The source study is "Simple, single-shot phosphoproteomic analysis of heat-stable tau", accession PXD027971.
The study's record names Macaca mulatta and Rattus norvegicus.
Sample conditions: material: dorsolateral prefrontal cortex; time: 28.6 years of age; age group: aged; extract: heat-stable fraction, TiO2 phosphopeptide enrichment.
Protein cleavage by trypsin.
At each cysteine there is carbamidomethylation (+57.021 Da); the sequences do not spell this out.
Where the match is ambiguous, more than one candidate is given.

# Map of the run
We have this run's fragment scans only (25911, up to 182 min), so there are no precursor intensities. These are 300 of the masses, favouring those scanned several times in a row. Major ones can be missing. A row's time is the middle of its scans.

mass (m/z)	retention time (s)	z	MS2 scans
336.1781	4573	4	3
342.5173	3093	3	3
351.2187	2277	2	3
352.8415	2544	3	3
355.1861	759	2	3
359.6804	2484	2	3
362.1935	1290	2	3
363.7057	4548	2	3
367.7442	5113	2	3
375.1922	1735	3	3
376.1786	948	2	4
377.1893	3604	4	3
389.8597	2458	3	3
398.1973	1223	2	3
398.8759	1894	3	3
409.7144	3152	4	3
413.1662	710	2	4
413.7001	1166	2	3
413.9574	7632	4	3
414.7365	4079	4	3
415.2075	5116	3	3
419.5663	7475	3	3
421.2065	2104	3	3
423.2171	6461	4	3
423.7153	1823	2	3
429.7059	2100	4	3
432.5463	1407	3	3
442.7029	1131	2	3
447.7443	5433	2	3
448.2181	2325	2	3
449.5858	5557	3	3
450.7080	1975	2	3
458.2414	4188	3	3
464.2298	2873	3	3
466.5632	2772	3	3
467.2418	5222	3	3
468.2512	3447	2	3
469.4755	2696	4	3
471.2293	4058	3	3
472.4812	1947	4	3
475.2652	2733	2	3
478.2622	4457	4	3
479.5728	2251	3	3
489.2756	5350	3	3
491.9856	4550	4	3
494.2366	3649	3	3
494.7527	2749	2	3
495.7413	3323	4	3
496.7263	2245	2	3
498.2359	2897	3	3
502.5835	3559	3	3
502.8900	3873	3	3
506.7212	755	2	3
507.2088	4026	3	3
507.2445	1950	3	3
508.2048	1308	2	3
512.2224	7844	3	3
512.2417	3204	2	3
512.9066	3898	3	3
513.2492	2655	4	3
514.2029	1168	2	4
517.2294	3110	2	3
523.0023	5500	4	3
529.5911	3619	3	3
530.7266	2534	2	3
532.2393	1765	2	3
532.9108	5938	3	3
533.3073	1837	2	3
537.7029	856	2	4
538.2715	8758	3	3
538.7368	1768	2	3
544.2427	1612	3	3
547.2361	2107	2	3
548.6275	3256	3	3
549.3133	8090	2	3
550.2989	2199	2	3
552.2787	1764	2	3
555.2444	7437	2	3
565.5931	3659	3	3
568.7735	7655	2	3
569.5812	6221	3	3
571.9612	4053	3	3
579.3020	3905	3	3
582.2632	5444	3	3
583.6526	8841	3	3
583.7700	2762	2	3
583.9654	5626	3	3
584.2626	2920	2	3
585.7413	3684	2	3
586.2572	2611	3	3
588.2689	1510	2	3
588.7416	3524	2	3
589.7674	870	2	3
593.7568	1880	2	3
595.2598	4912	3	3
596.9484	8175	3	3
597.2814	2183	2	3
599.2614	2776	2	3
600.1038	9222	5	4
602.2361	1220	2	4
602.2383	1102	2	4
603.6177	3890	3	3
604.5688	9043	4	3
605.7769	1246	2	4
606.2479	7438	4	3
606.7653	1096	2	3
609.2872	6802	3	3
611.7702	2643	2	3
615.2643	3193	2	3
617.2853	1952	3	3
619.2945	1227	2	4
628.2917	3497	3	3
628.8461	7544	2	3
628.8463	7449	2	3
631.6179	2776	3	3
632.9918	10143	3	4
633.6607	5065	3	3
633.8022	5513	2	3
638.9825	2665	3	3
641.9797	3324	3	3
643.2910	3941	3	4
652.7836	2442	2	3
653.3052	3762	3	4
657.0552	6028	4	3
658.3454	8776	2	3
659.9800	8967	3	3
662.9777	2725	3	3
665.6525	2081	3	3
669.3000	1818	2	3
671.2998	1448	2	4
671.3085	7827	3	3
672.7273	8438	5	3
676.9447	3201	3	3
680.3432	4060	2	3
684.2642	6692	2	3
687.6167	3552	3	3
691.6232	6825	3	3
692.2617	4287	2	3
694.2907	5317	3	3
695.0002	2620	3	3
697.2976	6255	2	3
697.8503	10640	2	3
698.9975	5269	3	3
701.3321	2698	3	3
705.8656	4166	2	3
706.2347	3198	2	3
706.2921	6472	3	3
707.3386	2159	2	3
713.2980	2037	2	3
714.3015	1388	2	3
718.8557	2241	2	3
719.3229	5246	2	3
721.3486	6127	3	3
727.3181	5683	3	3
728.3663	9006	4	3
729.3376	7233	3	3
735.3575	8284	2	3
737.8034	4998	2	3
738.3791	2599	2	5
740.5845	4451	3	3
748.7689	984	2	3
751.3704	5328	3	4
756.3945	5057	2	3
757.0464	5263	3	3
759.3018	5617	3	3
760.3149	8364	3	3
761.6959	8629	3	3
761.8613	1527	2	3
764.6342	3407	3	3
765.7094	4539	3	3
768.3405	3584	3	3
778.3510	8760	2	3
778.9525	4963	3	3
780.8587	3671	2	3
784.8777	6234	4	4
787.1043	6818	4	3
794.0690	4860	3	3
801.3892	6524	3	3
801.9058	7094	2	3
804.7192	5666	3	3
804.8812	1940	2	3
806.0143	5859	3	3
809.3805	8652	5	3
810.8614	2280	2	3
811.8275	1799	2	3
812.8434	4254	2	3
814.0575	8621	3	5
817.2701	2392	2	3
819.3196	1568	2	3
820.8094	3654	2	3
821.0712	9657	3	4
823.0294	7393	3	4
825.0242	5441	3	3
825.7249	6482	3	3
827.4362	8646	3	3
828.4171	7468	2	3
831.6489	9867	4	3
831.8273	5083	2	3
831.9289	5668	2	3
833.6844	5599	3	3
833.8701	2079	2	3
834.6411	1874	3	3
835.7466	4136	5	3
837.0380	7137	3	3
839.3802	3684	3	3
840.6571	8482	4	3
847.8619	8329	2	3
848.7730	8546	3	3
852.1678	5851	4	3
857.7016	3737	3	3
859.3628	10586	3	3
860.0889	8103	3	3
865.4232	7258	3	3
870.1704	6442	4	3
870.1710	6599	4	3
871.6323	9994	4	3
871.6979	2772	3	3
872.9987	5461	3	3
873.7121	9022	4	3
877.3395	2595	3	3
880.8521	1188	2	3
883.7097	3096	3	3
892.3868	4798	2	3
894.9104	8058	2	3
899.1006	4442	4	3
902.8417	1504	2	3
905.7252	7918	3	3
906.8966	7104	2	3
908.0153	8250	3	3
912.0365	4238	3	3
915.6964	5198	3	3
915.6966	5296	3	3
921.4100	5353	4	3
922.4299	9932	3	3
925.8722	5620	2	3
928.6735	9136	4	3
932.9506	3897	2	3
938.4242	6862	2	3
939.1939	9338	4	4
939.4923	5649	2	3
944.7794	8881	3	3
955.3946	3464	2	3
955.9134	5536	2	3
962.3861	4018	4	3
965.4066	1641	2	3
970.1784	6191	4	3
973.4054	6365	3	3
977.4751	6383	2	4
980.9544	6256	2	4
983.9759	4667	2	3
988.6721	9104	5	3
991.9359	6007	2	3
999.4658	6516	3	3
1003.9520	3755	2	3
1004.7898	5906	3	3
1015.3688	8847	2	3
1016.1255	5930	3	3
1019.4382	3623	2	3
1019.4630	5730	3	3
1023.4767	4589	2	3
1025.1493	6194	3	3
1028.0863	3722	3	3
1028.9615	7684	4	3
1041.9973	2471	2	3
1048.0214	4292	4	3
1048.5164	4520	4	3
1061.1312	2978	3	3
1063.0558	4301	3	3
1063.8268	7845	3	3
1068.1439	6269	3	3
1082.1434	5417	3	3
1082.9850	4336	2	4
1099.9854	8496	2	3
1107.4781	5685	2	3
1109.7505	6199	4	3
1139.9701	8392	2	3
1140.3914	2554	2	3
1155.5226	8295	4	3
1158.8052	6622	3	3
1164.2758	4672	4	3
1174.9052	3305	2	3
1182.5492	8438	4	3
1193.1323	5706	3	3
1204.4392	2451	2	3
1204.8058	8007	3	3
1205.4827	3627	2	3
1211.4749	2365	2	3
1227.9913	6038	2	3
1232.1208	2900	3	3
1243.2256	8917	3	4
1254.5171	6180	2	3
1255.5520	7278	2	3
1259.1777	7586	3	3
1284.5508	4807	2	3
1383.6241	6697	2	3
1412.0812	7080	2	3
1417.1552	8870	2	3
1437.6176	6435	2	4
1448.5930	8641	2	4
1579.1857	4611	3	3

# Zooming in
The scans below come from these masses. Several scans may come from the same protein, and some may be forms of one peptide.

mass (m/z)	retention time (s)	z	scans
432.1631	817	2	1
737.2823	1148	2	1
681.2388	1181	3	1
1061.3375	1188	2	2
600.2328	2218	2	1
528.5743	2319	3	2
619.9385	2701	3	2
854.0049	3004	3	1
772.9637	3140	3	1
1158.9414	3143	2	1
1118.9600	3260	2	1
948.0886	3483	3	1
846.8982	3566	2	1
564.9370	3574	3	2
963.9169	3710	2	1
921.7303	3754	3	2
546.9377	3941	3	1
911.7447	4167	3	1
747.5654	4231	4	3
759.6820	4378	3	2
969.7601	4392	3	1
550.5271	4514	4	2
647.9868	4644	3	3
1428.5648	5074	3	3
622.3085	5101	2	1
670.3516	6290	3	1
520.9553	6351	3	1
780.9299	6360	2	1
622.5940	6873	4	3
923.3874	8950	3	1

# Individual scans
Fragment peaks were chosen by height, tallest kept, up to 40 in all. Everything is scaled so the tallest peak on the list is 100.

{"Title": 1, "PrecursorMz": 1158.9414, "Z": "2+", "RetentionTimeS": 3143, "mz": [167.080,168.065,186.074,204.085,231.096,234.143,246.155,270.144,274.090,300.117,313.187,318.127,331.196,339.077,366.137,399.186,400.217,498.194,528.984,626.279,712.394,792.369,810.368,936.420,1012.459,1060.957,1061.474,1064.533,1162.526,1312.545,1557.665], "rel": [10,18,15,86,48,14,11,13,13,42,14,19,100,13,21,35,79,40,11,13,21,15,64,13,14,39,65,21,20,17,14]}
Hits:
1. TESVTSGPMS(ph)PEGS(ph)PSKS(ph)PSK	55%
2. TESVTS(ph)GPMSPEGS(ph)PSKS(ph)PSK	20%
3. TESVT(ph)SGPMSPEGS(ph)PSKS(ph)PSK	10%
4. other	15%
Protein: Adducin 2 (ADD2, F7CGX1)
Peak labels for the first candidate:
231.096: b2+
234.143: y2+
300.117: b3-H2O+
313.187: y3-H2O+
318.127: b3+
331.196: y3+
399.186: b4-H2O+
400.217: y4-H3PO4+
498.194: y4+
626.279: y5+
712.394: y7-H3PO4+
792.369: y7-H2O+
810.368: y7+
936.420: y9-H3PO4+

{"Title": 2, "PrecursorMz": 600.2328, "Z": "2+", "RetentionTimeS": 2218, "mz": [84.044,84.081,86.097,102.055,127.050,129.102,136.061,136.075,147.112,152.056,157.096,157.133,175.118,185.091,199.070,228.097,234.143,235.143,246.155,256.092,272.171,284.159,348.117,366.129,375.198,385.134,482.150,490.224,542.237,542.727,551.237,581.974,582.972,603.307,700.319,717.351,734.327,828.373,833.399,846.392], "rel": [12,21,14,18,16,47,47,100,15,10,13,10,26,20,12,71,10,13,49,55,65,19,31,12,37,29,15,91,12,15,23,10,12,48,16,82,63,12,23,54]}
Hits:
1. GS(ph)EENLDEAR	99%
Protein: Alpha-adducin (ADD1, G7MFT4)
Peak labels:
84.044: immonium E-H2O
86.097: immonium L/I
102.055: immonium E
127.050: b2-H3PO4+
175.118: y1+
246.155: y2+
256.092: b3-H3PO4+
375.198: y3+
385.134: b4-H3PO4+
490.224: y4+
551.237: parent-H3PO4++
603.307: y5+
700.319: y6-NH3+
717.351: y6+
846.392: y7+

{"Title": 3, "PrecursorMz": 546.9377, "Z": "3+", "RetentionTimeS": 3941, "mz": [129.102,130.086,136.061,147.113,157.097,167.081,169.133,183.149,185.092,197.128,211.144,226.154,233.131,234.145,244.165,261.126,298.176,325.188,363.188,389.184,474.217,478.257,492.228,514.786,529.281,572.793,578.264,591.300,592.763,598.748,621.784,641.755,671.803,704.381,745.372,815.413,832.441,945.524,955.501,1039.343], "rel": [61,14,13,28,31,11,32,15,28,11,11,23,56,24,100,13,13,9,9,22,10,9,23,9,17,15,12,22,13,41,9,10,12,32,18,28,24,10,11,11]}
Hits:
1. SPLVSPSKS(ph)LEEGTK	70%
2. SPLVSPSKSLEEGT(ph)K	15%
3. SPLVSPS(ph)KSLEEGTK	5%
Protein: Adducin 2 (ADD2, F7CGX1)
Peak labels for the first candidate:
129.102: y1-H2O+
130.086: y1-NH3+
147.113: y1+
157.097: a2+
167.081: b2-H2O+
185.092: b2+
298.176: b3+
529.281: y10-H3PO4++
572.793: y11-H3PO4++
578.264: y10++
621.784: y11++
745.372: y7-H3PO4+

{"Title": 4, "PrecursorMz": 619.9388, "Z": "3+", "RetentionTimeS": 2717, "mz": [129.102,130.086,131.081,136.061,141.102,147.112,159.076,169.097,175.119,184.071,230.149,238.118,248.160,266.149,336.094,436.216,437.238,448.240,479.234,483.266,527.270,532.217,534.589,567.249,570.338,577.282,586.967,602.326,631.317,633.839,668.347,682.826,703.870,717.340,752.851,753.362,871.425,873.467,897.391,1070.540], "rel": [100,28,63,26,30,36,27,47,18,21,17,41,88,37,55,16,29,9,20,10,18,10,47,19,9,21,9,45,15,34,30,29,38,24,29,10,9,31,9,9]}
Hits:
1. SAPAS(ph)PVQS(ph)PAKEAETK	99%
Protein: Adducin 2 (ADD2, F7CGX1)
Peak labels:
129.102: y1-H2O+
130.086: y1-NH3+
131.081: a2+
141.102: int(AP-CO)
147.112: y1+
159.076: b2+
169.097: int(AP)
230.149: y2-H2O+
238.118: b3-H2O+
248.160: y2+
336.094: int(PAS(ph))
437.238: y8++
448.240: y4+
532.217: int(PAS(ph)PV)
567.249: y15+++
577.282: y5+
633.839: y12-H3PO4++
682.826: y12++
717.340: y13-H3PO4++
752.851: y14-H3PO4++
873.467: y8+
1070.540: y10-H3PO4+

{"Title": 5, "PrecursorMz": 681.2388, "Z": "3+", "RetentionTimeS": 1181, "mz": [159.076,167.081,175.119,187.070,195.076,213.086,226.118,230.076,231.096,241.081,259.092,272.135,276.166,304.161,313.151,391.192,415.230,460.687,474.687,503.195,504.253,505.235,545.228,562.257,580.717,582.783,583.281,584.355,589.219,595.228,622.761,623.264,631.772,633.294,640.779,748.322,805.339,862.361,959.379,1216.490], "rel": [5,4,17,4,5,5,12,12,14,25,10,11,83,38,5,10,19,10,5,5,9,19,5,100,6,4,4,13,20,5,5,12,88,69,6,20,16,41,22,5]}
Hits:
1. EEENKS(ph)S(ph)SEGGDAGNDTR	40%
2. EEENKS(ph)SS(ph)EGGDAGNDTR	30%
3. EEENKSS(ph)S(ph)EGGDAGNDTR	30%
Protein: HDGF like 3 (HDGFL3, F7EE47)
Peak labels for the first candidate:
159.076: int(EG-CO)
175.119: y1+
187.070: int(EG)
230.076: int(ND)
231.096: a2+
241.081: b2-H2O+
259.092: b2+
276.166: y2+
391.192: y3+
505.235: y4+
545.228: y5-NH3+
562.257: y5+
633.294: y6+
748.322: y7+
805.339: y8+
862.361: y9+

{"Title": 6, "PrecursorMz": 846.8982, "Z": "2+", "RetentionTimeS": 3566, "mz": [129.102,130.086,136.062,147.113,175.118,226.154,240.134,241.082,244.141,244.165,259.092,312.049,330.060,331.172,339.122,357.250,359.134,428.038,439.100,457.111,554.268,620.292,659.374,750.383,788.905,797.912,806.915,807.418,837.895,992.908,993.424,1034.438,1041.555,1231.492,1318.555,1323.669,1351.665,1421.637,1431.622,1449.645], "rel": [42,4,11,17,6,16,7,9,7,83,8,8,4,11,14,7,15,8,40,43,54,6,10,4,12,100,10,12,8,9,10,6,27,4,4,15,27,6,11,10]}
Hits:
1. SRSPGS(ph)PVGEGTGSLPK	65%
2. S(ph)RSPGSPVGEGTGSLPK	30%
Protein: Alpha-adducin (ADD1, G7MFT4)
Peak labels for the first candidate:
129.102: y1-H2O+
130.086: y1-NH3+
147.113: y1+
226.154: y2-H2O+
244.141: b2+
244.165: y2+
331.172: b3+
357.250: y3+
554.268: b6-H3PO4+
659.374: y7+
750.383: b8-H3PO4+
797.912: parent-H3PO4++
807.418: b9-H3PO4+
837.895: parent-H2O++
1034.438: b10+
1041.555: y11+
1231.492: b13-H2O+
1318.555: b14-H2O+
1351.665: b15-H3PO4+
1421.637: a15+
1431.622: b15-H2O+
1449.645: b15+

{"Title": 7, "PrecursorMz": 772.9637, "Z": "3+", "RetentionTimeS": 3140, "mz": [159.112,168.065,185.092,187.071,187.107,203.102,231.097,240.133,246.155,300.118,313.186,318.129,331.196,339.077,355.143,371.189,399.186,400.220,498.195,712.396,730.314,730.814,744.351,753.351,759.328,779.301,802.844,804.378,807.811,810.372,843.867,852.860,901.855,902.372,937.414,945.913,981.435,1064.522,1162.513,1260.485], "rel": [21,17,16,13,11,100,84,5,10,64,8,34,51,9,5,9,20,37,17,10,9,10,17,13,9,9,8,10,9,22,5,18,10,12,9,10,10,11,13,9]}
Hits:
1. TESVTSGPMS(ph)PEGS(ph)PSKS(ph)PSK	85%
2. TESVTSGPMS(ph)PEGS(ph)PSKSPS(ph)K	5%
Protein: Adducin 2 (ADD2, F7CGX1)
Peak labels for the first candidate:
159.112: int(SV-CO)
185.092: int(PS)
187.071: int(EG)
187.107: int(SV)
203.102: a2+
231.097: b2+
300.118: b3-H2O+
313.186: y3-H2O+
318.129: b3+
331.196: y3+
399.186: b4-H2O+
400.220: y4-H3PO4+
498.195: y4+
712.396: y7-H3PO4+
779.301: y14-H3PO4++
807.811: y15-H3PO4++
810.372: y7+
901.855: y17-H3PO4++
1162.513: y11-H3PO4+
1260.485: y11+

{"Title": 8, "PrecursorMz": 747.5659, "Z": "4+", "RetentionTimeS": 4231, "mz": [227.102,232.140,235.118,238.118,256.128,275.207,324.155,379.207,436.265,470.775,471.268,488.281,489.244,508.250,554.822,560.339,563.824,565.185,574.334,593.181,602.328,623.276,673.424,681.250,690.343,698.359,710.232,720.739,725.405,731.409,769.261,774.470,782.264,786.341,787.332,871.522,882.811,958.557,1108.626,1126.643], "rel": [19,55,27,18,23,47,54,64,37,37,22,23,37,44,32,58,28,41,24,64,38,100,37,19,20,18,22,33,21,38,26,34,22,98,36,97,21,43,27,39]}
Hits:
1. AEPHS(ph)EDDSHDAS(ph)PPEPASPTIGLDKK	45%
2. AEPHSEDDS(ph)HDAS(ph)PPEPASPTIGLDKK	35%
3. AEPHS(ph)EDDS(ph)HDASPPEPASPTIGLDKK	10%
Protein: Sterile alpha motif domain containing 14 (SAMD14, F7GTU7)
Peak labels for the first candidate:
238.118: int(PAS-H2O)
256.128: int(PAS)
275.207: y2+
324.155: int(PPE)
436.265: y8++
470.775: y9-H2O++
471.268: y9-NH3++
554.822: y11-H2O++
560.339: y5+
563.824: y11++
673.424: y6+
720.739: b13-H3PO4++
725.405: y14++
769.261: b14-H3PO4++
774.470: y7+
871.522: y8+
958.557: y9+
1108.626: y11-H2O+
1126.643: y11+

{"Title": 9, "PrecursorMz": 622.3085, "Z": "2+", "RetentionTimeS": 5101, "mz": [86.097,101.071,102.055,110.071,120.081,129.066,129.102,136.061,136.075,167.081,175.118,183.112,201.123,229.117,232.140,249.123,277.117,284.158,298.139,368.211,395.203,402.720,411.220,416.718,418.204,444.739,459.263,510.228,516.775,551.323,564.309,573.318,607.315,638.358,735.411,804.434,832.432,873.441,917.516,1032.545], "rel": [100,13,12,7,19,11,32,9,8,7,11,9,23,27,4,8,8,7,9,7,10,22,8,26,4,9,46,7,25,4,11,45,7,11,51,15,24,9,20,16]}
Hits:
1. IDIS(ph)PSTFRK	99%
Protein: Thyroid hormone receptor-associated protein 3 (THRAP3, A0A5F8ADF5)
Peak labels:
86.097: immonium L/I
120.081: immonium F
129.102: y1-H2O+
201.123: a2+
229.117: b2+
249.123: int(TF)
368.211: y6++
402.720: y7-H3PO4++
411.220: b4-H3PO4+
459.263: y8-H3PO4++
516.775: y9-H3PO4++
551.323: y4+
573.318: parent-H3PO4++
638.358: y5+
735.411: y6+
804.434: y7-H3PO4+
917.516: y8-H3PO4+
1032.545: y9-H3PO4+

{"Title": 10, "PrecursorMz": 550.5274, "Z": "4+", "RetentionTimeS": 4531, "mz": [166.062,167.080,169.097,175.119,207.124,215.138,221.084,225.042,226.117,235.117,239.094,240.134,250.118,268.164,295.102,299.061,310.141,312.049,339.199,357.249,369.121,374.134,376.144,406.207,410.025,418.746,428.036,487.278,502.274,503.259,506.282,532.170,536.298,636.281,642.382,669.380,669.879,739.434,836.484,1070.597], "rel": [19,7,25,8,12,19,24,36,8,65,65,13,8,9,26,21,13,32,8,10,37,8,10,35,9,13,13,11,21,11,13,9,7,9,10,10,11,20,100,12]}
Hits:
1. EKS(ph)PPDQPAVPHPPPSTPIK	90%
Protein: Alpha-adducin (ADD1, G7MFT4)
Peak labels:
240.134: b2-H2O+
268.164: int(PAV)
310.141: int(PPD)
357.249: y3+
418.746: y8++
487.278: y9++
502.274: int(PAVPH)
642.382: y6+
669.380: y13++
669.879: y13++ 13C
739.434: y7+
836.484: y8+
1070.597: y10+

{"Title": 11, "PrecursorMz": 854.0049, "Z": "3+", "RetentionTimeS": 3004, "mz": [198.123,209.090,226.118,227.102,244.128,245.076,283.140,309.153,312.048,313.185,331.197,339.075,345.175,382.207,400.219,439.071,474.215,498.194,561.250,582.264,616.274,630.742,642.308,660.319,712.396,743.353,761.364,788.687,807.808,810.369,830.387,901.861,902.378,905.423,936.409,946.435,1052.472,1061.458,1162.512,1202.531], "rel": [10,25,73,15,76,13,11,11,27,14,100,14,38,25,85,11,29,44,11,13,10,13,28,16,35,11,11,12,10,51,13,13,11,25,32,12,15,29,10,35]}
Compared with scan 7, the neutral mass is about 243.12 Da heavier. Shared peaks include that scan's y3+, y4+ and y7+. Moved by the same mass: scan 7's b2+ to 474.215 (b4+ here), b3+ to 561.250 (b5+ here).
Hits:
1. DKTESVTSGPMS(ph)PEGS(ph)PSKS(ph)PSK	85%
2. DKTESVTSGPMS(ph)PEGS(ph)PSKSPS(ph)K	5%
Protein: Adducin 2 (ADD2, F7CGX1)
Peak labels for the first candidate:
226.118: b2-H2O+
227.102: b2-NH3+
244.128: b2+
313.185: y3-H2O+
331.197: y3+
345.175: b3+
400.219: y4-H3PO4+
474.215: b4+
498.194: y4+
561.250: b5+
630.742: y11++
642.308: b6-H2O+
660.319: b6+
712.396: y7-H3PO4+
743.353: b7-H2O+
761.364: b7+
807.808: y15-H3PO4++
810.369: y7+
830.387: b8-H2O+
901.861: y17-H3PO4++
905.423: b9+
936.409: y9-H3PO4+
1162.512: y11-H3PO4+
1202.531: b12-H3PO4+

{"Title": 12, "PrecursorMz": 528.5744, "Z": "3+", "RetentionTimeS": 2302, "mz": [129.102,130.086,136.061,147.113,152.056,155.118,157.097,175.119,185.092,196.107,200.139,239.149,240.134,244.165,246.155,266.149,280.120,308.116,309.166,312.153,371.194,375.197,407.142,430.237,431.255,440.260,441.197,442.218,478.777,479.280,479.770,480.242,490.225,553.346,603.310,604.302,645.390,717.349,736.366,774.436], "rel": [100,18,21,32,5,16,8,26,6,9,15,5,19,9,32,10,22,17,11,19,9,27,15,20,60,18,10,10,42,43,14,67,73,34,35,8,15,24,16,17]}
Relative to scan 2, this peptide measures about 384.25 Da heavier. The peaks in common include scan 2's y1+, y2+, y3+, y4+, y5+ and y6+.
Hits:
1. KQKGS(ph)EENLDEAR	99%
Protein: Alpha-adducin (ADD1, G7MFT4)
Peak labels:
175.119: y1+
239.149: b2-H2O+
240.134: b2-NH3+
246.155: y2+
375.197: y3+
442.218: b8-H3PO4++
490.225: y4+
603.310: y5+
717.349: y6+

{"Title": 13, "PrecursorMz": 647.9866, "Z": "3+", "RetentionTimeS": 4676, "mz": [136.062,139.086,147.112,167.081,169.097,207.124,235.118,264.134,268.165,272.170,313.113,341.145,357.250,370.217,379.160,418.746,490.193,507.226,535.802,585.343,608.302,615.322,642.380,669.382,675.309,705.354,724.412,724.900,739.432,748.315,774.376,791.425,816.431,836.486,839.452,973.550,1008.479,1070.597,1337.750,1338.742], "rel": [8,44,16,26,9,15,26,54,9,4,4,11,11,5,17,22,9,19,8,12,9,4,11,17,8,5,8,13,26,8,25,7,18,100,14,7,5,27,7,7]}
Relative to scan 10, the neutral mass is about 257.14 Da lighter. Recurring here: that scan's y3+, y6+, y7+, y8+, y8++, y10+ and y13++.
Hits:
1. S(ph)PPDQPAVPHPPPSTPIK	99%
Protein: Alpha-adducin (ADD1, G7MFT4)
Peak labels:
147.112: y1+
167.081: b2-H3PO4+
169.097: int(PA)
207.124: int(PH-CO)
235.118: int(PH)
264.134: b3-H3PO4+
268.165: int(PAV)
341.145: int(PDQ)
357.250: y3+
370.217: y7++
379.160: b4-H3PO4+
418.746: y8++
535.802: y10++
608.302: int(PDQPAV)
615.322: parent-H3PO4+++
642.380: y6+
669.382: y13++
675.309: b7-H3PO4+
724.412: y14-H2O++
724.900: y14-NH3++
739.432: y7+
774.376: b8-H3PO4+
836.486: y8+
839.452: y16++
973.550: y9+
1008.479: b10-H3PO4+
1070.597: y10+
1337.750: y13+
1338.742: y13+ 13C

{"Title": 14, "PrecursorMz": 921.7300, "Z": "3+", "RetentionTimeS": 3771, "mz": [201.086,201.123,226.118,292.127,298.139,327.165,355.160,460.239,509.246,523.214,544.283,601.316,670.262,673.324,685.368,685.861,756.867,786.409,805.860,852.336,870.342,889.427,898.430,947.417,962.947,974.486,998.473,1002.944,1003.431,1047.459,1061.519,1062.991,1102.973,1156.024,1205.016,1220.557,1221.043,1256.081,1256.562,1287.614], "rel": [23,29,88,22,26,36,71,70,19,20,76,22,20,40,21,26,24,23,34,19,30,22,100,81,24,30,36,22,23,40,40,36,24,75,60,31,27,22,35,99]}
Hits:
1. GPAEGEEAEPADRS(ph)PESSTLEGGPSAR	99%
Protein: Protein phosphatase 1 regulatory subunit (PPP1R12C, F6S167)
Peak labels:
201.086: int(AE)
226.118: b3+
298.139: int(PAE)
327.165: a4+
355.160: b4+
523.214: b6-H2O+
544.283: y6+
670.262: b7+
673.324: y7+
756.867: y15-H3PO4++
786.409: y8+
805.860: y15++
852.336: b9-H2O+
870.342: b9+
898.430: y18-H3PO4++
947.417: y18++
962.947: y19-H3PO4++
974.486: y10+
998.473: y20-H3PO4++
1003.431: y19-NH3++
1047.459: y20++
1061.519: y11+
1062.991: y21-H3PO4++
1102.973: y21-H2O++
1156.024: y23-H3PO4++
1205.016: y23++
1287.614: y13+

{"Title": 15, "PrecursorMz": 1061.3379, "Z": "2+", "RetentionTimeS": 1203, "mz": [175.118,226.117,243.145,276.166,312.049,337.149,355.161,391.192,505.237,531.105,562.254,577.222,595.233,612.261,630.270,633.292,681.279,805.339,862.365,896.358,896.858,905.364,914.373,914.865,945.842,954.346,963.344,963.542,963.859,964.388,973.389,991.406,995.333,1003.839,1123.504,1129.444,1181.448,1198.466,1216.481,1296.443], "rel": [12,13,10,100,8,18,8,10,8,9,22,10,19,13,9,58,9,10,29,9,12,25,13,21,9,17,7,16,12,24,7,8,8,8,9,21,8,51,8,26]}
Hits:
1. EEENKS(ph)S(ph)S(ph)EGGDAGNDTR	98%
Protein: HDGF like 3 (HDGFL3, F7EE47)
Peak labels:
175.118: y1+
243.145: int(NK)
276.166: y2+
391.192: y3+
505.237: y4+
562.254: y5+
612.261: b5-H2O+
630.270: b5+
633.292: y6+
805.339: y8+
862.365: y9+
973.389: y10-H2O+
991.406: y10+

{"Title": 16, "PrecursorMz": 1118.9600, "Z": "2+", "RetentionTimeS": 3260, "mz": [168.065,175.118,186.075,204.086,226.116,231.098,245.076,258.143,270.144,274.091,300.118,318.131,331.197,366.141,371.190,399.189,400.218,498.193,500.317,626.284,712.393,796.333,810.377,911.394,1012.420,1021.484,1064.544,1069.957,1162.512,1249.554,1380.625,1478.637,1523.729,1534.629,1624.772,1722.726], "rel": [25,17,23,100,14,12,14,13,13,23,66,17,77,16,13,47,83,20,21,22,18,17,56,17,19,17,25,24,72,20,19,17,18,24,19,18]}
Relative to scan 7, this peptide measures about 79.96 Da lighter. The peaks in common include that scan's b2+, b3+, y3+, y4+ and y7+.
Hits:
1. TESVTSGPMSPEGS(ph)PSKS(ph)PSK	90%
Protein: Adducin 2 (ADD2, F7CGX1)
Peak labels:
231.098: b2+
300.118: b3-H2O+
318.131: b3+
331.197: y3+
399.189: b4-H2O+
400.218: y4-H3PO4+
498.193: y4+
626.284: y5+
712.393: y7-H3PO4+
810.377: y7+
911.394: y18-H3PO4++
1069.957: parent-H3PO4++
1162.512: y11-H3PO4+
1249.554: y12-H3PO4+
1722.726: b17-NH3+

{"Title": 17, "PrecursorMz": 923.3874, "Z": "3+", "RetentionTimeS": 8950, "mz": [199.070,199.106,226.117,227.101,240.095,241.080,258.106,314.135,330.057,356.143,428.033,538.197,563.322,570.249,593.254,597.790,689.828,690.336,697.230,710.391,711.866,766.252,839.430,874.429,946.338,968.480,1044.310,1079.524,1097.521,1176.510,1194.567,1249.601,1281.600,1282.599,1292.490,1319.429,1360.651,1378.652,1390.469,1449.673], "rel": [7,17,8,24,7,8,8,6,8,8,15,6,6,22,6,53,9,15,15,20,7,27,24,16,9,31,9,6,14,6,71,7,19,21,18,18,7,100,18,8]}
Hits:
1. (pyro)-QPS(ph)PSHS(ph)PTEQAPSPEEEFQFLR	60%
2. (pyro)-QPSPS(ph)HS(ph)PTEQAPSPEEEFQFLR	25%
3. other	15%
Protein: Protein PML (EGK_07973, G7NHK9)
Peak labels for the first candidate:
199.106: int(PT)
227.101: int(PE)
240.095: int(EQ-H2O)
258.106: int(EQ)
356.143: int(PEE)
563.322: y4+
597.790: y9++
689.828: y11++
697.230: b6+
710.391: y5+
766.252: b7-H3PO4+
839.430: y6+
968.480: y7+
1044.310: b9-H2O+
1079.524: y8-H2O+
1097.521: y8+
1194.567: y9+
1281.600: y10+
1282.599: y10+ 13C
1292.490: b12-H3PO4+
1319.429: b11+
1360.651: y11-H2O+
1378.652: y11+
1390.469: b12+
1449.673: y12+

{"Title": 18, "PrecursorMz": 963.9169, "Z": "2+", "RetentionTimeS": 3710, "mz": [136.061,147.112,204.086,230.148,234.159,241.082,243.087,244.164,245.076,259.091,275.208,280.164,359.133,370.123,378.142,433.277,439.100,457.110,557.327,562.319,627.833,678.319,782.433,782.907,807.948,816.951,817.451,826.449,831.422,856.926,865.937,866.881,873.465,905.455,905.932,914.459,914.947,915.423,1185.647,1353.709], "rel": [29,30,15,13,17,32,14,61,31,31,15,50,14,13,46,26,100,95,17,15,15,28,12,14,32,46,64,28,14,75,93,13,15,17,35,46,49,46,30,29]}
Hits:
1. S(ph)PLVS(ph)PSKS(ph)LEEGTKK	90%
2. S(ph)PLVS(ph)PS(ph)KSLEEGTKK	10%
Protein: Adducin 2 (ADD2, F7CGX1)
Peak labels for the first candidate:
147.112: y1+
275.208: y2+
280.164: b3-H3PO4+
378.142: b3+
433.277: y4+
562.319: y5+
782.907: y14-H3PO4++
831.422: y15-H3PO4++
873.465: y8-H3PO4+
1185.647: y11-H3PO4+

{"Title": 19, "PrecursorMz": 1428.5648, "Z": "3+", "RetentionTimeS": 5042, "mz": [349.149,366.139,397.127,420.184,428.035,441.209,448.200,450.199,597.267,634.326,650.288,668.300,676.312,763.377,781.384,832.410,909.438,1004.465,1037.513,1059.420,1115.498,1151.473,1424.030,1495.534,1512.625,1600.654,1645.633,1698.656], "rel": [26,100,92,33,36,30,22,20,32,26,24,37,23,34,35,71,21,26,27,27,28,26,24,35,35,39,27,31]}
Hits:
1. FTGYQAIQQQSSSETEGEGGNTADAS(ph)S(ph)EEEGDRVEEDGK selected as M+1	10%
2. FTGYQAIQQQS(ph)SSETEGEGGNTADASS(ph)EEEGDRVEEDGK selected as M+1	5%
3. FTGYQAIQQQSSS(ph)ETEGEGGNTADASS(ph)EEEGDRVEEDGK selected as M+1	5%
4. FTGYQAIQQQSS(ph)SETEGEGGNTADASS(ph)EEEGDRVEEDGK selected as M+1	5%
5. other	75%
Protein: HDGF like 3 (HDGFL3, F7EE47), if the peptide is right
Peak labels for the first candidate:
349.149: int(GYQ)
420.184: int(GYQA)
448.200: y4+
450.199: int(TGYQ)
597.267: b5+
650.288: b6-H2O+
668.300: b6+
676.312: y6+
763.377: b7-H2O+
781.384: b7+
832.410: y7+
909.438: b8+
1004.465: y9+
1037.513: b9+
1115.498: y10-H2O+
1698.656: y15-H3PO4+

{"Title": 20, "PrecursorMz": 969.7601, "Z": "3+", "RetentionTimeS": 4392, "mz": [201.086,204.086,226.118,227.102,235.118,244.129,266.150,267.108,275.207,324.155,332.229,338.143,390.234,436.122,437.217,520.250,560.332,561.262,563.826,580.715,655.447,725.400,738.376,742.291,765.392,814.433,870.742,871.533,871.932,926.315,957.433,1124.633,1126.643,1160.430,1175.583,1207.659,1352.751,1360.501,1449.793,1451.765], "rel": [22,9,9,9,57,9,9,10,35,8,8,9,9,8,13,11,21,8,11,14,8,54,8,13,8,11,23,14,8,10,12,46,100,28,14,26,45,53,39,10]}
Hits:
1. AEPHSEDDSHDAS(ph)PPEPASPTIGLDKK	60%
2. AEPHS(ph)EDDSHDASPPEPASPTIGLDKK	20%
3. AEPHSEDDS(ph)HDASPPEPASPTIGLDKK	10%
Protein: Sterile alpha motif domain containing 14 (SAMD14, F7GTU7)
Peak labels for the first candidate:
201.086: b2+
227.102: int(EP)
235.118: int(PH)
244.129: int(DK)
275.207: y2+
324.155: int(PPE)
390.234: y3+
563.826: y11++
725.400: y14++
1126.643: y11+
1352.751: y13+
1360.501: b13-H3PO4+
1449.793: y14+

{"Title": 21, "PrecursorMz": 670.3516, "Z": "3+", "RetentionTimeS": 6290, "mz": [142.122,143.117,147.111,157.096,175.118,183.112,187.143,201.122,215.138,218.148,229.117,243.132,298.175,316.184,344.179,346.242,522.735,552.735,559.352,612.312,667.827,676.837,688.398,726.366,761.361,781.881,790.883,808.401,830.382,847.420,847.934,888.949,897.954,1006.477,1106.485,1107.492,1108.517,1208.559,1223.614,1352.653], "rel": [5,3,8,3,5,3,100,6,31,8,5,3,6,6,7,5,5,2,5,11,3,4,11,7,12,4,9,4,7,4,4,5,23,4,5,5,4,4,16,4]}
Hits:
1. TITLEVEPSDTIENVKAK with a sodium ion in place of a proton (+21.982 Da) (unlocalised)	90%
Protein: Ubiquitin-ribosomal protein eL40 fusion protein (Uba52, P62986, Rattus norvegicus) (or a close relative)
Peak labels:
147.111: y1+
187.143: a2+
201.122: y2-NH3+
215.138: b2+
218.148: y2+
229.117: int(EV)
243.132: int(LE)
298.175: b3-H2O+
316.184: b3+
344.179: int(TLE)
346.242: y3+
559.352: y5+
612.312: y11++
667.827: y12-H2O++
676.837: y12++
688.398: y6+
726.366: y13++
781.881: y14-H2O++
790.883: y14++
847.420: y15++
888.949: y16-H2O++
897.954: y16++
1208.559: b11+
1223.614: y11+
1352.653: y12+

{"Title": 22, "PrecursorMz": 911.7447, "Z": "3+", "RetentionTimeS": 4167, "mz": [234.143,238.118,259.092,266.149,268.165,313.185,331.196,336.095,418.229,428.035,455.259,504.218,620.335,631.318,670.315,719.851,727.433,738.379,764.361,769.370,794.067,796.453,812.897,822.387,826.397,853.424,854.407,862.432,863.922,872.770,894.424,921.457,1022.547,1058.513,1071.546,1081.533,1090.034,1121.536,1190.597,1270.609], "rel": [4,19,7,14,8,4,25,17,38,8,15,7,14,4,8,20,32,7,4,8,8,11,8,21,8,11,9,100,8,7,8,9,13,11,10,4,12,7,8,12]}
Hits:
1. SAPAS(ph)PVQS(ph)PAKEAETKS(ph)PLVSPSK	35%
2. S(ph)APASPVQS(ph)PAKEAETKS(ph)PLVSPSK	25%
3. S(ph)APAS(ph)PVQSPAKEAETKS(ph)PLVSPSK	5%
4. SAPAS(ph)PVQSPAKEAET(ph)KS(ph)PLVSPSK	5%
5. other	30%
Protein: Adducin 2 (ADD2, F7CGX1), if the peptide is right
Peak labels for the first candidate:
234.143: y2+
238.118: b3-H2O+
313.185: y3-H2O+
331.196: y3+
336.095: int(PAS(ph))
418.229: y4+
727.433: y7+
796.453: y8-H3PO4+
894.424: y8+
1071.546: y20-H3PO4++

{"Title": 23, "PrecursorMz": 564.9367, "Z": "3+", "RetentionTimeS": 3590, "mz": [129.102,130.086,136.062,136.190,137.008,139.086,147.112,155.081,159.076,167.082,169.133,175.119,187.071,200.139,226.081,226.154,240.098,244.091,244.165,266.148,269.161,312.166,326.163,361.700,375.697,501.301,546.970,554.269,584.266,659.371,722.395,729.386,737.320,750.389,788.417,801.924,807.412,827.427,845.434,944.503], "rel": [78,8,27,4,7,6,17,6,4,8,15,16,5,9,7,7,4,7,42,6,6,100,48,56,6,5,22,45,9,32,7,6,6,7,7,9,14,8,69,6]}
Hits:
1. SRSPGS(ph)PVGEGTGSLPK	60%
2. SRS(ph)PGSPVGEGTGSLPK	25%
3. S(ph)RSPGSPVGEGTGSLPK	15%
Protein: Alpha-adducin (ADD1, G7MFT4)
Peak labels for the first candidate:
129.102: y1-H2O+
130.086: y1-NH3+
147.112: y1+
155.081: int(PG)
159.076: int(GT)
187.071: int(GE)
226.081: int(GEG-H2O)
226.154: y2-H2O+
244.091: int(GEG)
244.165: y2+
326.163: b7-H3PO4++
375.697: b8-H3PO4++
501.301: y5+
554.269: b6-H3PO4+
659.371: y7+
750.389: b8-H3PO4+
788.417: y8+
807.412: b9-H3PO4+
827.427: y9-H2O+
845.434: y9+
944.503: y10+

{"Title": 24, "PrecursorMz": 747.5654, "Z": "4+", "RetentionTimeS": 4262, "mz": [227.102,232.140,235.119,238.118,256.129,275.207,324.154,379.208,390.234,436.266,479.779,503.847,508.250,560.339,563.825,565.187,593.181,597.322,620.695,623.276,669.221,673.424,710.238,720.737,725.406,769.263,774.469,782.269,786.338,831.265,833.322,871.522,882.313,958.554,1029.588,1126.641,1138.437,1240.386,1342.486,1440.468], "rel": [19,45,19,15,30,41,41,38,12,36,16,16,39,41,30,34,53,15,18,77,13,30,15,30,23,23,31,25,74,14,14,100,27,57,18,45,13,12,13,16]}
Hits:
1. AEPHS(ph)EDDSHDAS(ph)PPEPASPTIGLDKK	45%
2. AEPHSEDDS(ph)HDAS(ph)PPEPASPTIGLDKK	30%
3. AEPHS(ph)EDDS(ph)HDASPPEPASPTIGLDKK	10%
Protein: Sterile alpha motif domain containing 14 (SAMD14, F7GTU7)
Peak labels for the first candidate:
227.102: int(EP)
235.119: int(PH)
238.118: int(PAS-H2O)
256.129: int(PAS)
275.207: y2+
324.154: int(PPE)
390.234: y3+
436.266: y8++
479.779: y9++
560.339: y5+
563.825: y11++
597.322: int(PTIGLD)
673.424: y6+
720.737: b13-H3PO4++
725.406: y14++
769.263: b14-H3PO4++
774.469: y7+
871.522: y8+
882.313: b16-H3PO4++
958.554: y9+
1029.588: y10+
1126.641: y11+
1440.468: b13-H3PO4+

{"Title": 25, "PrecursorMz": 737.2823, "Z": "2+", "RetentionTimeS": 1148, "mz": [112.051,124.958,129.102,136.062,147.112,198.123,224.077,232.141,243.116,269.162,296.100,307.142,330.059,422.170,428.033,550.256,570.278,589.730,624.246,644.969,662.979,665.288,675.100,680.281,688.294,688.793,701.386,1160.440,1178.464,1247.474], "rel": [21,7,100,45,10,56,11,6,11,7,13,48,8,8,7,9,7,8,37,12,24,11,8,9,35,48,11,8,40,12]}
Hits:
1. KS(ph)PGDEDDKDCK	99%
Protein: HDGF like 3 (HDGFL3, F7EE47)
Peak labels:
129.102: y1-H2O+
147.112: y1+
198.123: b2-H3PO4+
296.100: b2+
307.142: y2+
422.170: y3+
550.256: y4+
589.730: y10++
624.246: y11-H3PO4++
665.288: y5+
688.294: parent-H3PO4++
688.793: parent-H3PO4++ 13C
1160.440: y10-H2O+
1178.464: y10+
1247.474: y11-H3PO4+

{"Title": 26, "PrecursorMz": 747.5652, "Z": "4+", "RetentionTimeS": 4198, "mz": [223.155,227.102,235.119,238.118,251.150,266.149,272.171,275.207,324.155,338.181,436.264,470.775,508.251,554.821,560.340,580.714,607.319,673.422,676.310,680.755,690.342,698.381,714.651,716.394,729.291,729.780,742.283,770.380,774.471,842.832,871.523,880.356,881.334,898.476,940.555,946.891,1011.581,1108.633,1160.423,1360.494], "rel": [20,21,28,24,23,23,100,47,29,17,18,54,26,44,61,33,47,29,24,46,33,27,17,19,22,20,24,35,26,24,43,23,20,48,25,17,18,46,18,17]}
Hits:
1. AEPHSEDDSHDAS(ph)PPEPAS(ph)PTIGLDKK	75%
2. AEPHSEDDS(ph)HDASPPEPAS(ph)PTIGLDKK	10%
3. other	15%
Protein: Sterile alpha motif domain containing 14 (SAMD14, F7GTU7)
Peak labels for the first candidate:
227.102: int(EP)
235.119: int(PH)
275.207: y2+
324.155: int(PPE)
436.264: y8++
470.775: y9-H3PO4++
554.821: y11-H3PO4++
560.340: y5+
673.422: y6+
680.755: b13-H3PO4++
716.394: y14-H3PO4++
774.471: y7+
871.523: y8+
881.334: b8+
1011.581: y10-H3PO4+
1108.633: y11-H3PO4+
1360.494: b13-H3PO4+

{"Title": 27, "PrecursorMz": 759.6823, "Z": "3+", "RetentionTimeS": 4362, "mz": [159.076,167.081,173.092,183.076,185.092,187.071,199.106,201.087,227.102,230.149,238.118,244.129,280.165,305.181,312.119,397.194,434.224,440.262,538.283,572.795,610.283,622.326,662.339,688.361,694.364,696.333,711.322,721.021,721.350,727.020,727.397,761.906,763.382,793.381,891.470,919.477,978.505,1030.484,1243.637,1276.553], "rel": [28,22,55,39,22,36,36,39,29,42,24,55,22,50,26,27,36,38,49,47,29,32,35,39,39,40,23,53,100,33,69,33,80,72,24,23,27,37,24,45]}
Hits:
1. EAETKS(ph)PLVS(ph)PSKSLEEGTK	90%
2. EAET(ph)KSPLVS(ph)PSKSLEEGTK	5%
Protein: Adducin 2 (ADD2, F7CGX1)
Peak labels for the first candidate:
159.076: int(GT)
167.081: int(PS-H2O)
173.092: a2+
183.076: b2-H2O+
185.092: int(PS)
187.071: int(EG)
201.087: b2+
230.149: y2-H2O+
305.181: y3+
312.119: b3-H2O+
434.224: y4+
538.283: y10++
572.795: y11-H3PO4++
622.326: y12-H3PO4++
727.020: parent-H3PO4+++
727.397: y14-H3PO4++
763.382: y7+
891.470: y8+
978.505: y9+
1243.637: y12-H3PO4+

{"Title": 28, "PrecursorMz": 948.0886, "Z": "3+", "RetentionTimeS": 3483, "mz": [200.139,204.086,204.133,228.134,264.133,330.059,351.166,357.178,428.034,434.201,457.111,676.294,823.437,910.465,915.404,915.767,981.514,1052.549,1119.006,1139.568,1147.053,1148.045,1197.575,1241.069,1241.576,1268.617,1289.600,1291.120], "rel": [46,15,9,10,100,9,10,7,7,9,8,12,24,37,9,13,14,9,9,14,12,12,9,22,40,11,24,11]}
Hits:
1. S(ph)PPSTGSTYGSSQKEESAASGGAAYTKR	85%
2. other	15%
Protein: Thyroid hormone receptor-associated protein 3 (THRAP3, A0A5F8ADF5)
Peak labels:
264.133: b3-H3PO4+
351.166: b4-H3PO4+
823.437: y8+
910.465: y9+
981.514: y10+
1052.549: y11+
1139.568: y12+
1147.053: y23++
1197.575: y24++
1241.069: y25++
1241.576: y25++ 13C
1268.617: y13+
1289.600: y26++

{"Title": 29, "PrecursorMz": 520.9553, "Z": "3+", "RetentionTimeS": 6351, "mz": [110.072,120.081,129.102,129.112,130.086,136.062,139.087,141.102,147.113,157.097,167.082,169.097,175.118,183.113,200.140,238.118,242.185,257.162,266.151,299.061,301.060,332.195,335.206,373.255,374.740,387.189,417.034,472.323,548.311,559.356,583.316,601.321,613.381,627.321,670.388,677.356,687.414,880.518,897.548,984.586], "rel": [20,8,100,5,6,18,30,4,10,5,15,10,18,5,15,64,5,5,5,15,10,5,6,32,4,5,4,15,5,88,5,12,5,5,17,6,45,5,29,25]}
Hits:
1. S(ph)PALKSPLQSVVVR	99%
Protein: Thyroid hormone receptor-associated protein 3 (THRAP3, A0A5F8ADF5)
Peak labels:
129.112: immonium R
141.102: int(PA-CO)
167.082: b2-H3PO4+
169.097: int(PA)
175.118: y1+
238.118: b3-H3PO4+
242.185: int(LK)
257.162: y2-NH3+
332.195: b7-H3PO4++
335.206: y6-H2O++
373.255: y3+
472.323: y4+
559.356: y5+
613.381: y11++
670.388: y6-NH3+
687.414: y6+
880.518: y8-NH3+
897.548: y8+
984.586: y9+

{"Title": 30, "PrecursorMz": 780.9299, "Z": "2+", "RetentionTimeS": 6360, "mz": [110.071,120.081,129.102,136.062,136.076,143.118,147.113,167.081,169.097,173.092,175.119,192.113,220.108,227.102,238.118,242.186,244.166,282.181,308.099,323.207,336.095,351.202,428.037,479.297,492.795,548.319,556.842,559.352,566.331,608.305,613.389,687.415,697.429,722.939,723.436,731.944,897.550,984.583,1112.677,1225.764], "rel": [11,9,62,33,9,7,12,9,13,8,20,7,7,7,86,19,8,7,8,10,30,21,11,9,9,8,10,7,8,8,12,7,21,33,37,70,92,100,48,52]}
The same neutral mass as scan 29, in a different charge state and at about the same time. Recurring here: that scan's y1+, y5+, y6+, y8+, y9+ and y11++.
Hits:
1. S(ph)PALKSPLQSVVVR	99%
Protein: Thyroid hormone receptor-associated protein 3 (THRAP3, A0A5F8ADF5)
Peak labels:
167.081: b2-H3PO4+
169.097: int(PA)
175.119: y1+
238.118: b3-H3PO4+
242.186: int(LK)
282.181: int(PAL)
308.099: a3+
336.095: b3+
351.202: b4-H3PO4+
479.297: b5-H3PO4+
492.795: y9++
556.842: y10++
559.352: y5+
566.331: b6-H3PO4+
613.389: y11++
687.415: y6+
697.429: y13++
731.944: parent-H3PO4++
897.550: y8+
984.583: y9+
1112.677: y10+
1225.764: y11+

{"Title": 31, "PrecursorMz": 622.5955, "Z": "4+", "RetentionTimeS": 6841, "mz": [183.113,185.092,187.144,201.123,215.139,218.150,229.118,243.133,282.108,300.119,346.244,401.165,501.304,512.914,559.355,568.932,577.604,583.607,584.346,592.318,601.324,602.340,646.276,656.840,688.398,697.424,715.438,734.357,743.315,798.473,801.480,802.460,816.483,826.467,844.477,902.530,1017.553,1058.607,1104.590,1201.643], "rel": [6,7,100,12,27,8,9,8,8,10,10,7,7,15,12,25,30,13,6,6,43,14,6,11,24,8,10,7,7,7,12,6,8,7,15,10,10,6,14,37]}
Against scan 21, the neutral mass is about 478.32 Da heavier. The peaks in common include that scan's b2+, y2+, y3+, y5+ and y6+.
Hits:
1. TLTGKTITLEVEPSDTIENVKAK	99%
Protein: Ubiquitin-ribosomal protein eL40 fusion protein (Uba52, P62986, Rattus norvegicus) (or a close relative)
Peak labels:
185.092: int(PS)
187.144: a2+
201.123: y2-NH3+
215.139: b2+
218.150: y2+
229.118: int(EV)
243.133: int(LE)
282.108: int(PSD-H2O)
300.119: int(PSD)
346.244: y3+
401.165: int(PSDT)
501.304: b5+
559.355: y5+
592.318: y11-H2O++
601.324: y11++
656.840: y12-H2O++
688.398: y6+
697.424: b7-H2O+
715.438: b7+
798.473: b8-H2O+
801.480: y7+
816.483: b8+
902.530: y8+
1017.553: y9+
1058.607: b10+
1104.590: y10+
1201.643: y11+

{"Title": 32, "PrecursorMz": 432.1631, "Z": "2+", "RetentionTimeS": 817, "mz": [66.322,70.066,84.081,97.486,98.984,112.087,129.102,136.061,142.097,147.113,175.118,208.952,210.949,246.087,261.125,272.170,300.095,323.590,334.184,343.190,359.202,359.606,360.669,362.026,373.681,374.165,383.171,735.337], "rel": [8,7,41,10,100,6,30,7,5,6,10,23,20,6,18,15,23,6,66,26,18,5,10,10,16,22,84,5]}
Hits: unidentified

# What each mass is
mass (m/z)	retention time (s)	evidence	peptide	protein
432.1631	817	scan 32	no label	-
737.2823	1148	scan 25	KS(ph)PGDEDDKDCK	HDGFL3
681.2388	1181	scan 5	EEENKS(ph)S(ph)SEGGDAGNDTR (site uncertain)	HDGFL3
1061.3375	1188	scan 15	EEENKS(ph)S(ph)S(ph)EGGDAGNDTR	HDGFL3
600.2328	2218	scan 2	GS(ph)EENLDEAR	ADD1
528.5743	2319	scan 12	KQKGS(ph)EENLDEAR	ADD1
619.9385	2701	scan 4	SAPAS(ph)PVQS(ph)PAKEAETK	ADD2
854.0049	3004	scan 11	DKTESVTSGPMS(ph)PEGS(ph)PSKS(ph)PSK (site uncertain)	ADD2
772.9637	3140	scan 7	TESVTSGPMS(ph)PEGS(ph)PSKS(ph)PSK (site uncertain)	ADD2
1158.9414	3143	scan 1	TESVTSGPMS(ph)PEGS(ph)PSKS(ph)PSK (site uncertain)	ADD2
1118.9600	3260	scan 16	TESVTSGPMSPEGS(ph)PSKS(ph)PSK	ADD2
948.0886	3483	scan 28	S(ph)PPSTGSTYGSSQKEESAASGGAAYTKR	THRAP3
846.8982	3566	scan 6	SRSPGS(ph)PVGEGTGSLPK (site uncertain)	ADD1
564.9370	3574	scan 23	SRSPGS(ph)PVGEGTGSLPK (site uncertain)	ADD1
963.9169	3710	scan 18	S(ph)PLVS(ph)PSKS(ph)LEEGTKK (site uncertain)	ADD2
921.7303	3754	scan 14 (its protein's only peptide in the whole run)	GPAEGEEAEPADRS(ph)PESSTLEGGPSAR	PPP1R12C (rests on one peptide)
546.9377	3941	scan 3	SPLVSPSKS(ph)LEEGTK (site uncertain)	ADD2
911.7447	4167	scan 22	SAPAS(ph)PVQS(ph)PAKEAETKS(ph)PLVSPSK (only a guess)	ADD2, if the peptide is right
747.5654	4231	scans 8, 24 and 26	AEPHSEDDSHDAS(ph)PPEPAS(ph)PTIGLDKK (site uncertain)	SAMD14
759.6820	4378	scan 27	EAETKS(ph)PLVS(ph)PSKSLEEGTK (site uncertain)	ADD2
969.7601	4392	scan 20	AEPHSEDDSHDAS(ph)PPEPASPTIGLDKK (site uncertain)	SAMD14
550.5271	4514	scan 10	EKS(ph)PPDQPAVPHPPPSTPIK	ADD1
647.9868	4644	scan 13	S(ph)PPDQPAVPHPPPSTPIK	ADD1
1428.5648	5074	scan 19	FTGYQAIQQQSSSETEGEGGNTADAS(ph)S(ph)EEEGDRVEEDGK selected as M+1 (only a guess)	HDGFL3, if the peptide is right
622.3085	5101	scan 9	IDIS(ph)PSTFRK	THRAP3
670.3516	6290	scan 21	TITLEVEPSDTIENVKAK plus a sodium ion in place of a proton (+21.982 Da), site not determined	Uba52 (or a close relative)
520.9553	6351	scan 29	S(ph)PALKSPLQSVVVR	THRAP3
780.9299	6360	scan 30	S(ph)PALKSPLQSVVVR	THRAP3
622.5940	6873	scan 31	TLTGKTITLEVEPSDTIENVKAK	Uba52 (or a close relative)
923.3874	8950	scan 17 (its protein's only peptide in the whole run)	(pyro)-QPS(ph)PSHS(ph)PTEQAPSPEEEFQFLR (site uncertain)	Protein PML (G7NHK9) (rests on one peptide)

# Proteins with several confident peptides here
- Scans 1, 3, 4, 7, 11, 16, 18 and 27: 6 peptides of Adducin 2 (ADD2, F7CGX1). These scans cover residues 596-628 and 682-704 of its 726 residues. Scan 22 may belong here too.
- Scans 2, 6, 10, 12, 13 and 23: 5 peptides of Alpha-adducin (ADD1, G7MFT4). These scans cover residues 353-369, 613-625 and 629-648 of its 768 residues.
- Scans 5, 15 and 25: 2 peptides of HDGF like 3 (HDGFL3, F7EE47). These scans cover residues 161-190 of its 212 residues. Scan 19 may belong here too.
- Scans 9, 28, 29 and 30: 3 peptides of Thyroid hormone receptor-associated protein 3 (THRAP3, A0A5F8ADF5). These scans cover residues 248-261, 320-347 and 679-688 of its 955 residues.
- Scans 21 and 31: 2 peptides of Ubiquitin-ribosomal protein eL40 fusion protein (Uba52, P62986, Rattus norvegicus). These scans cover residues 7-29 of its 128 residues. Each could also come from a close relative.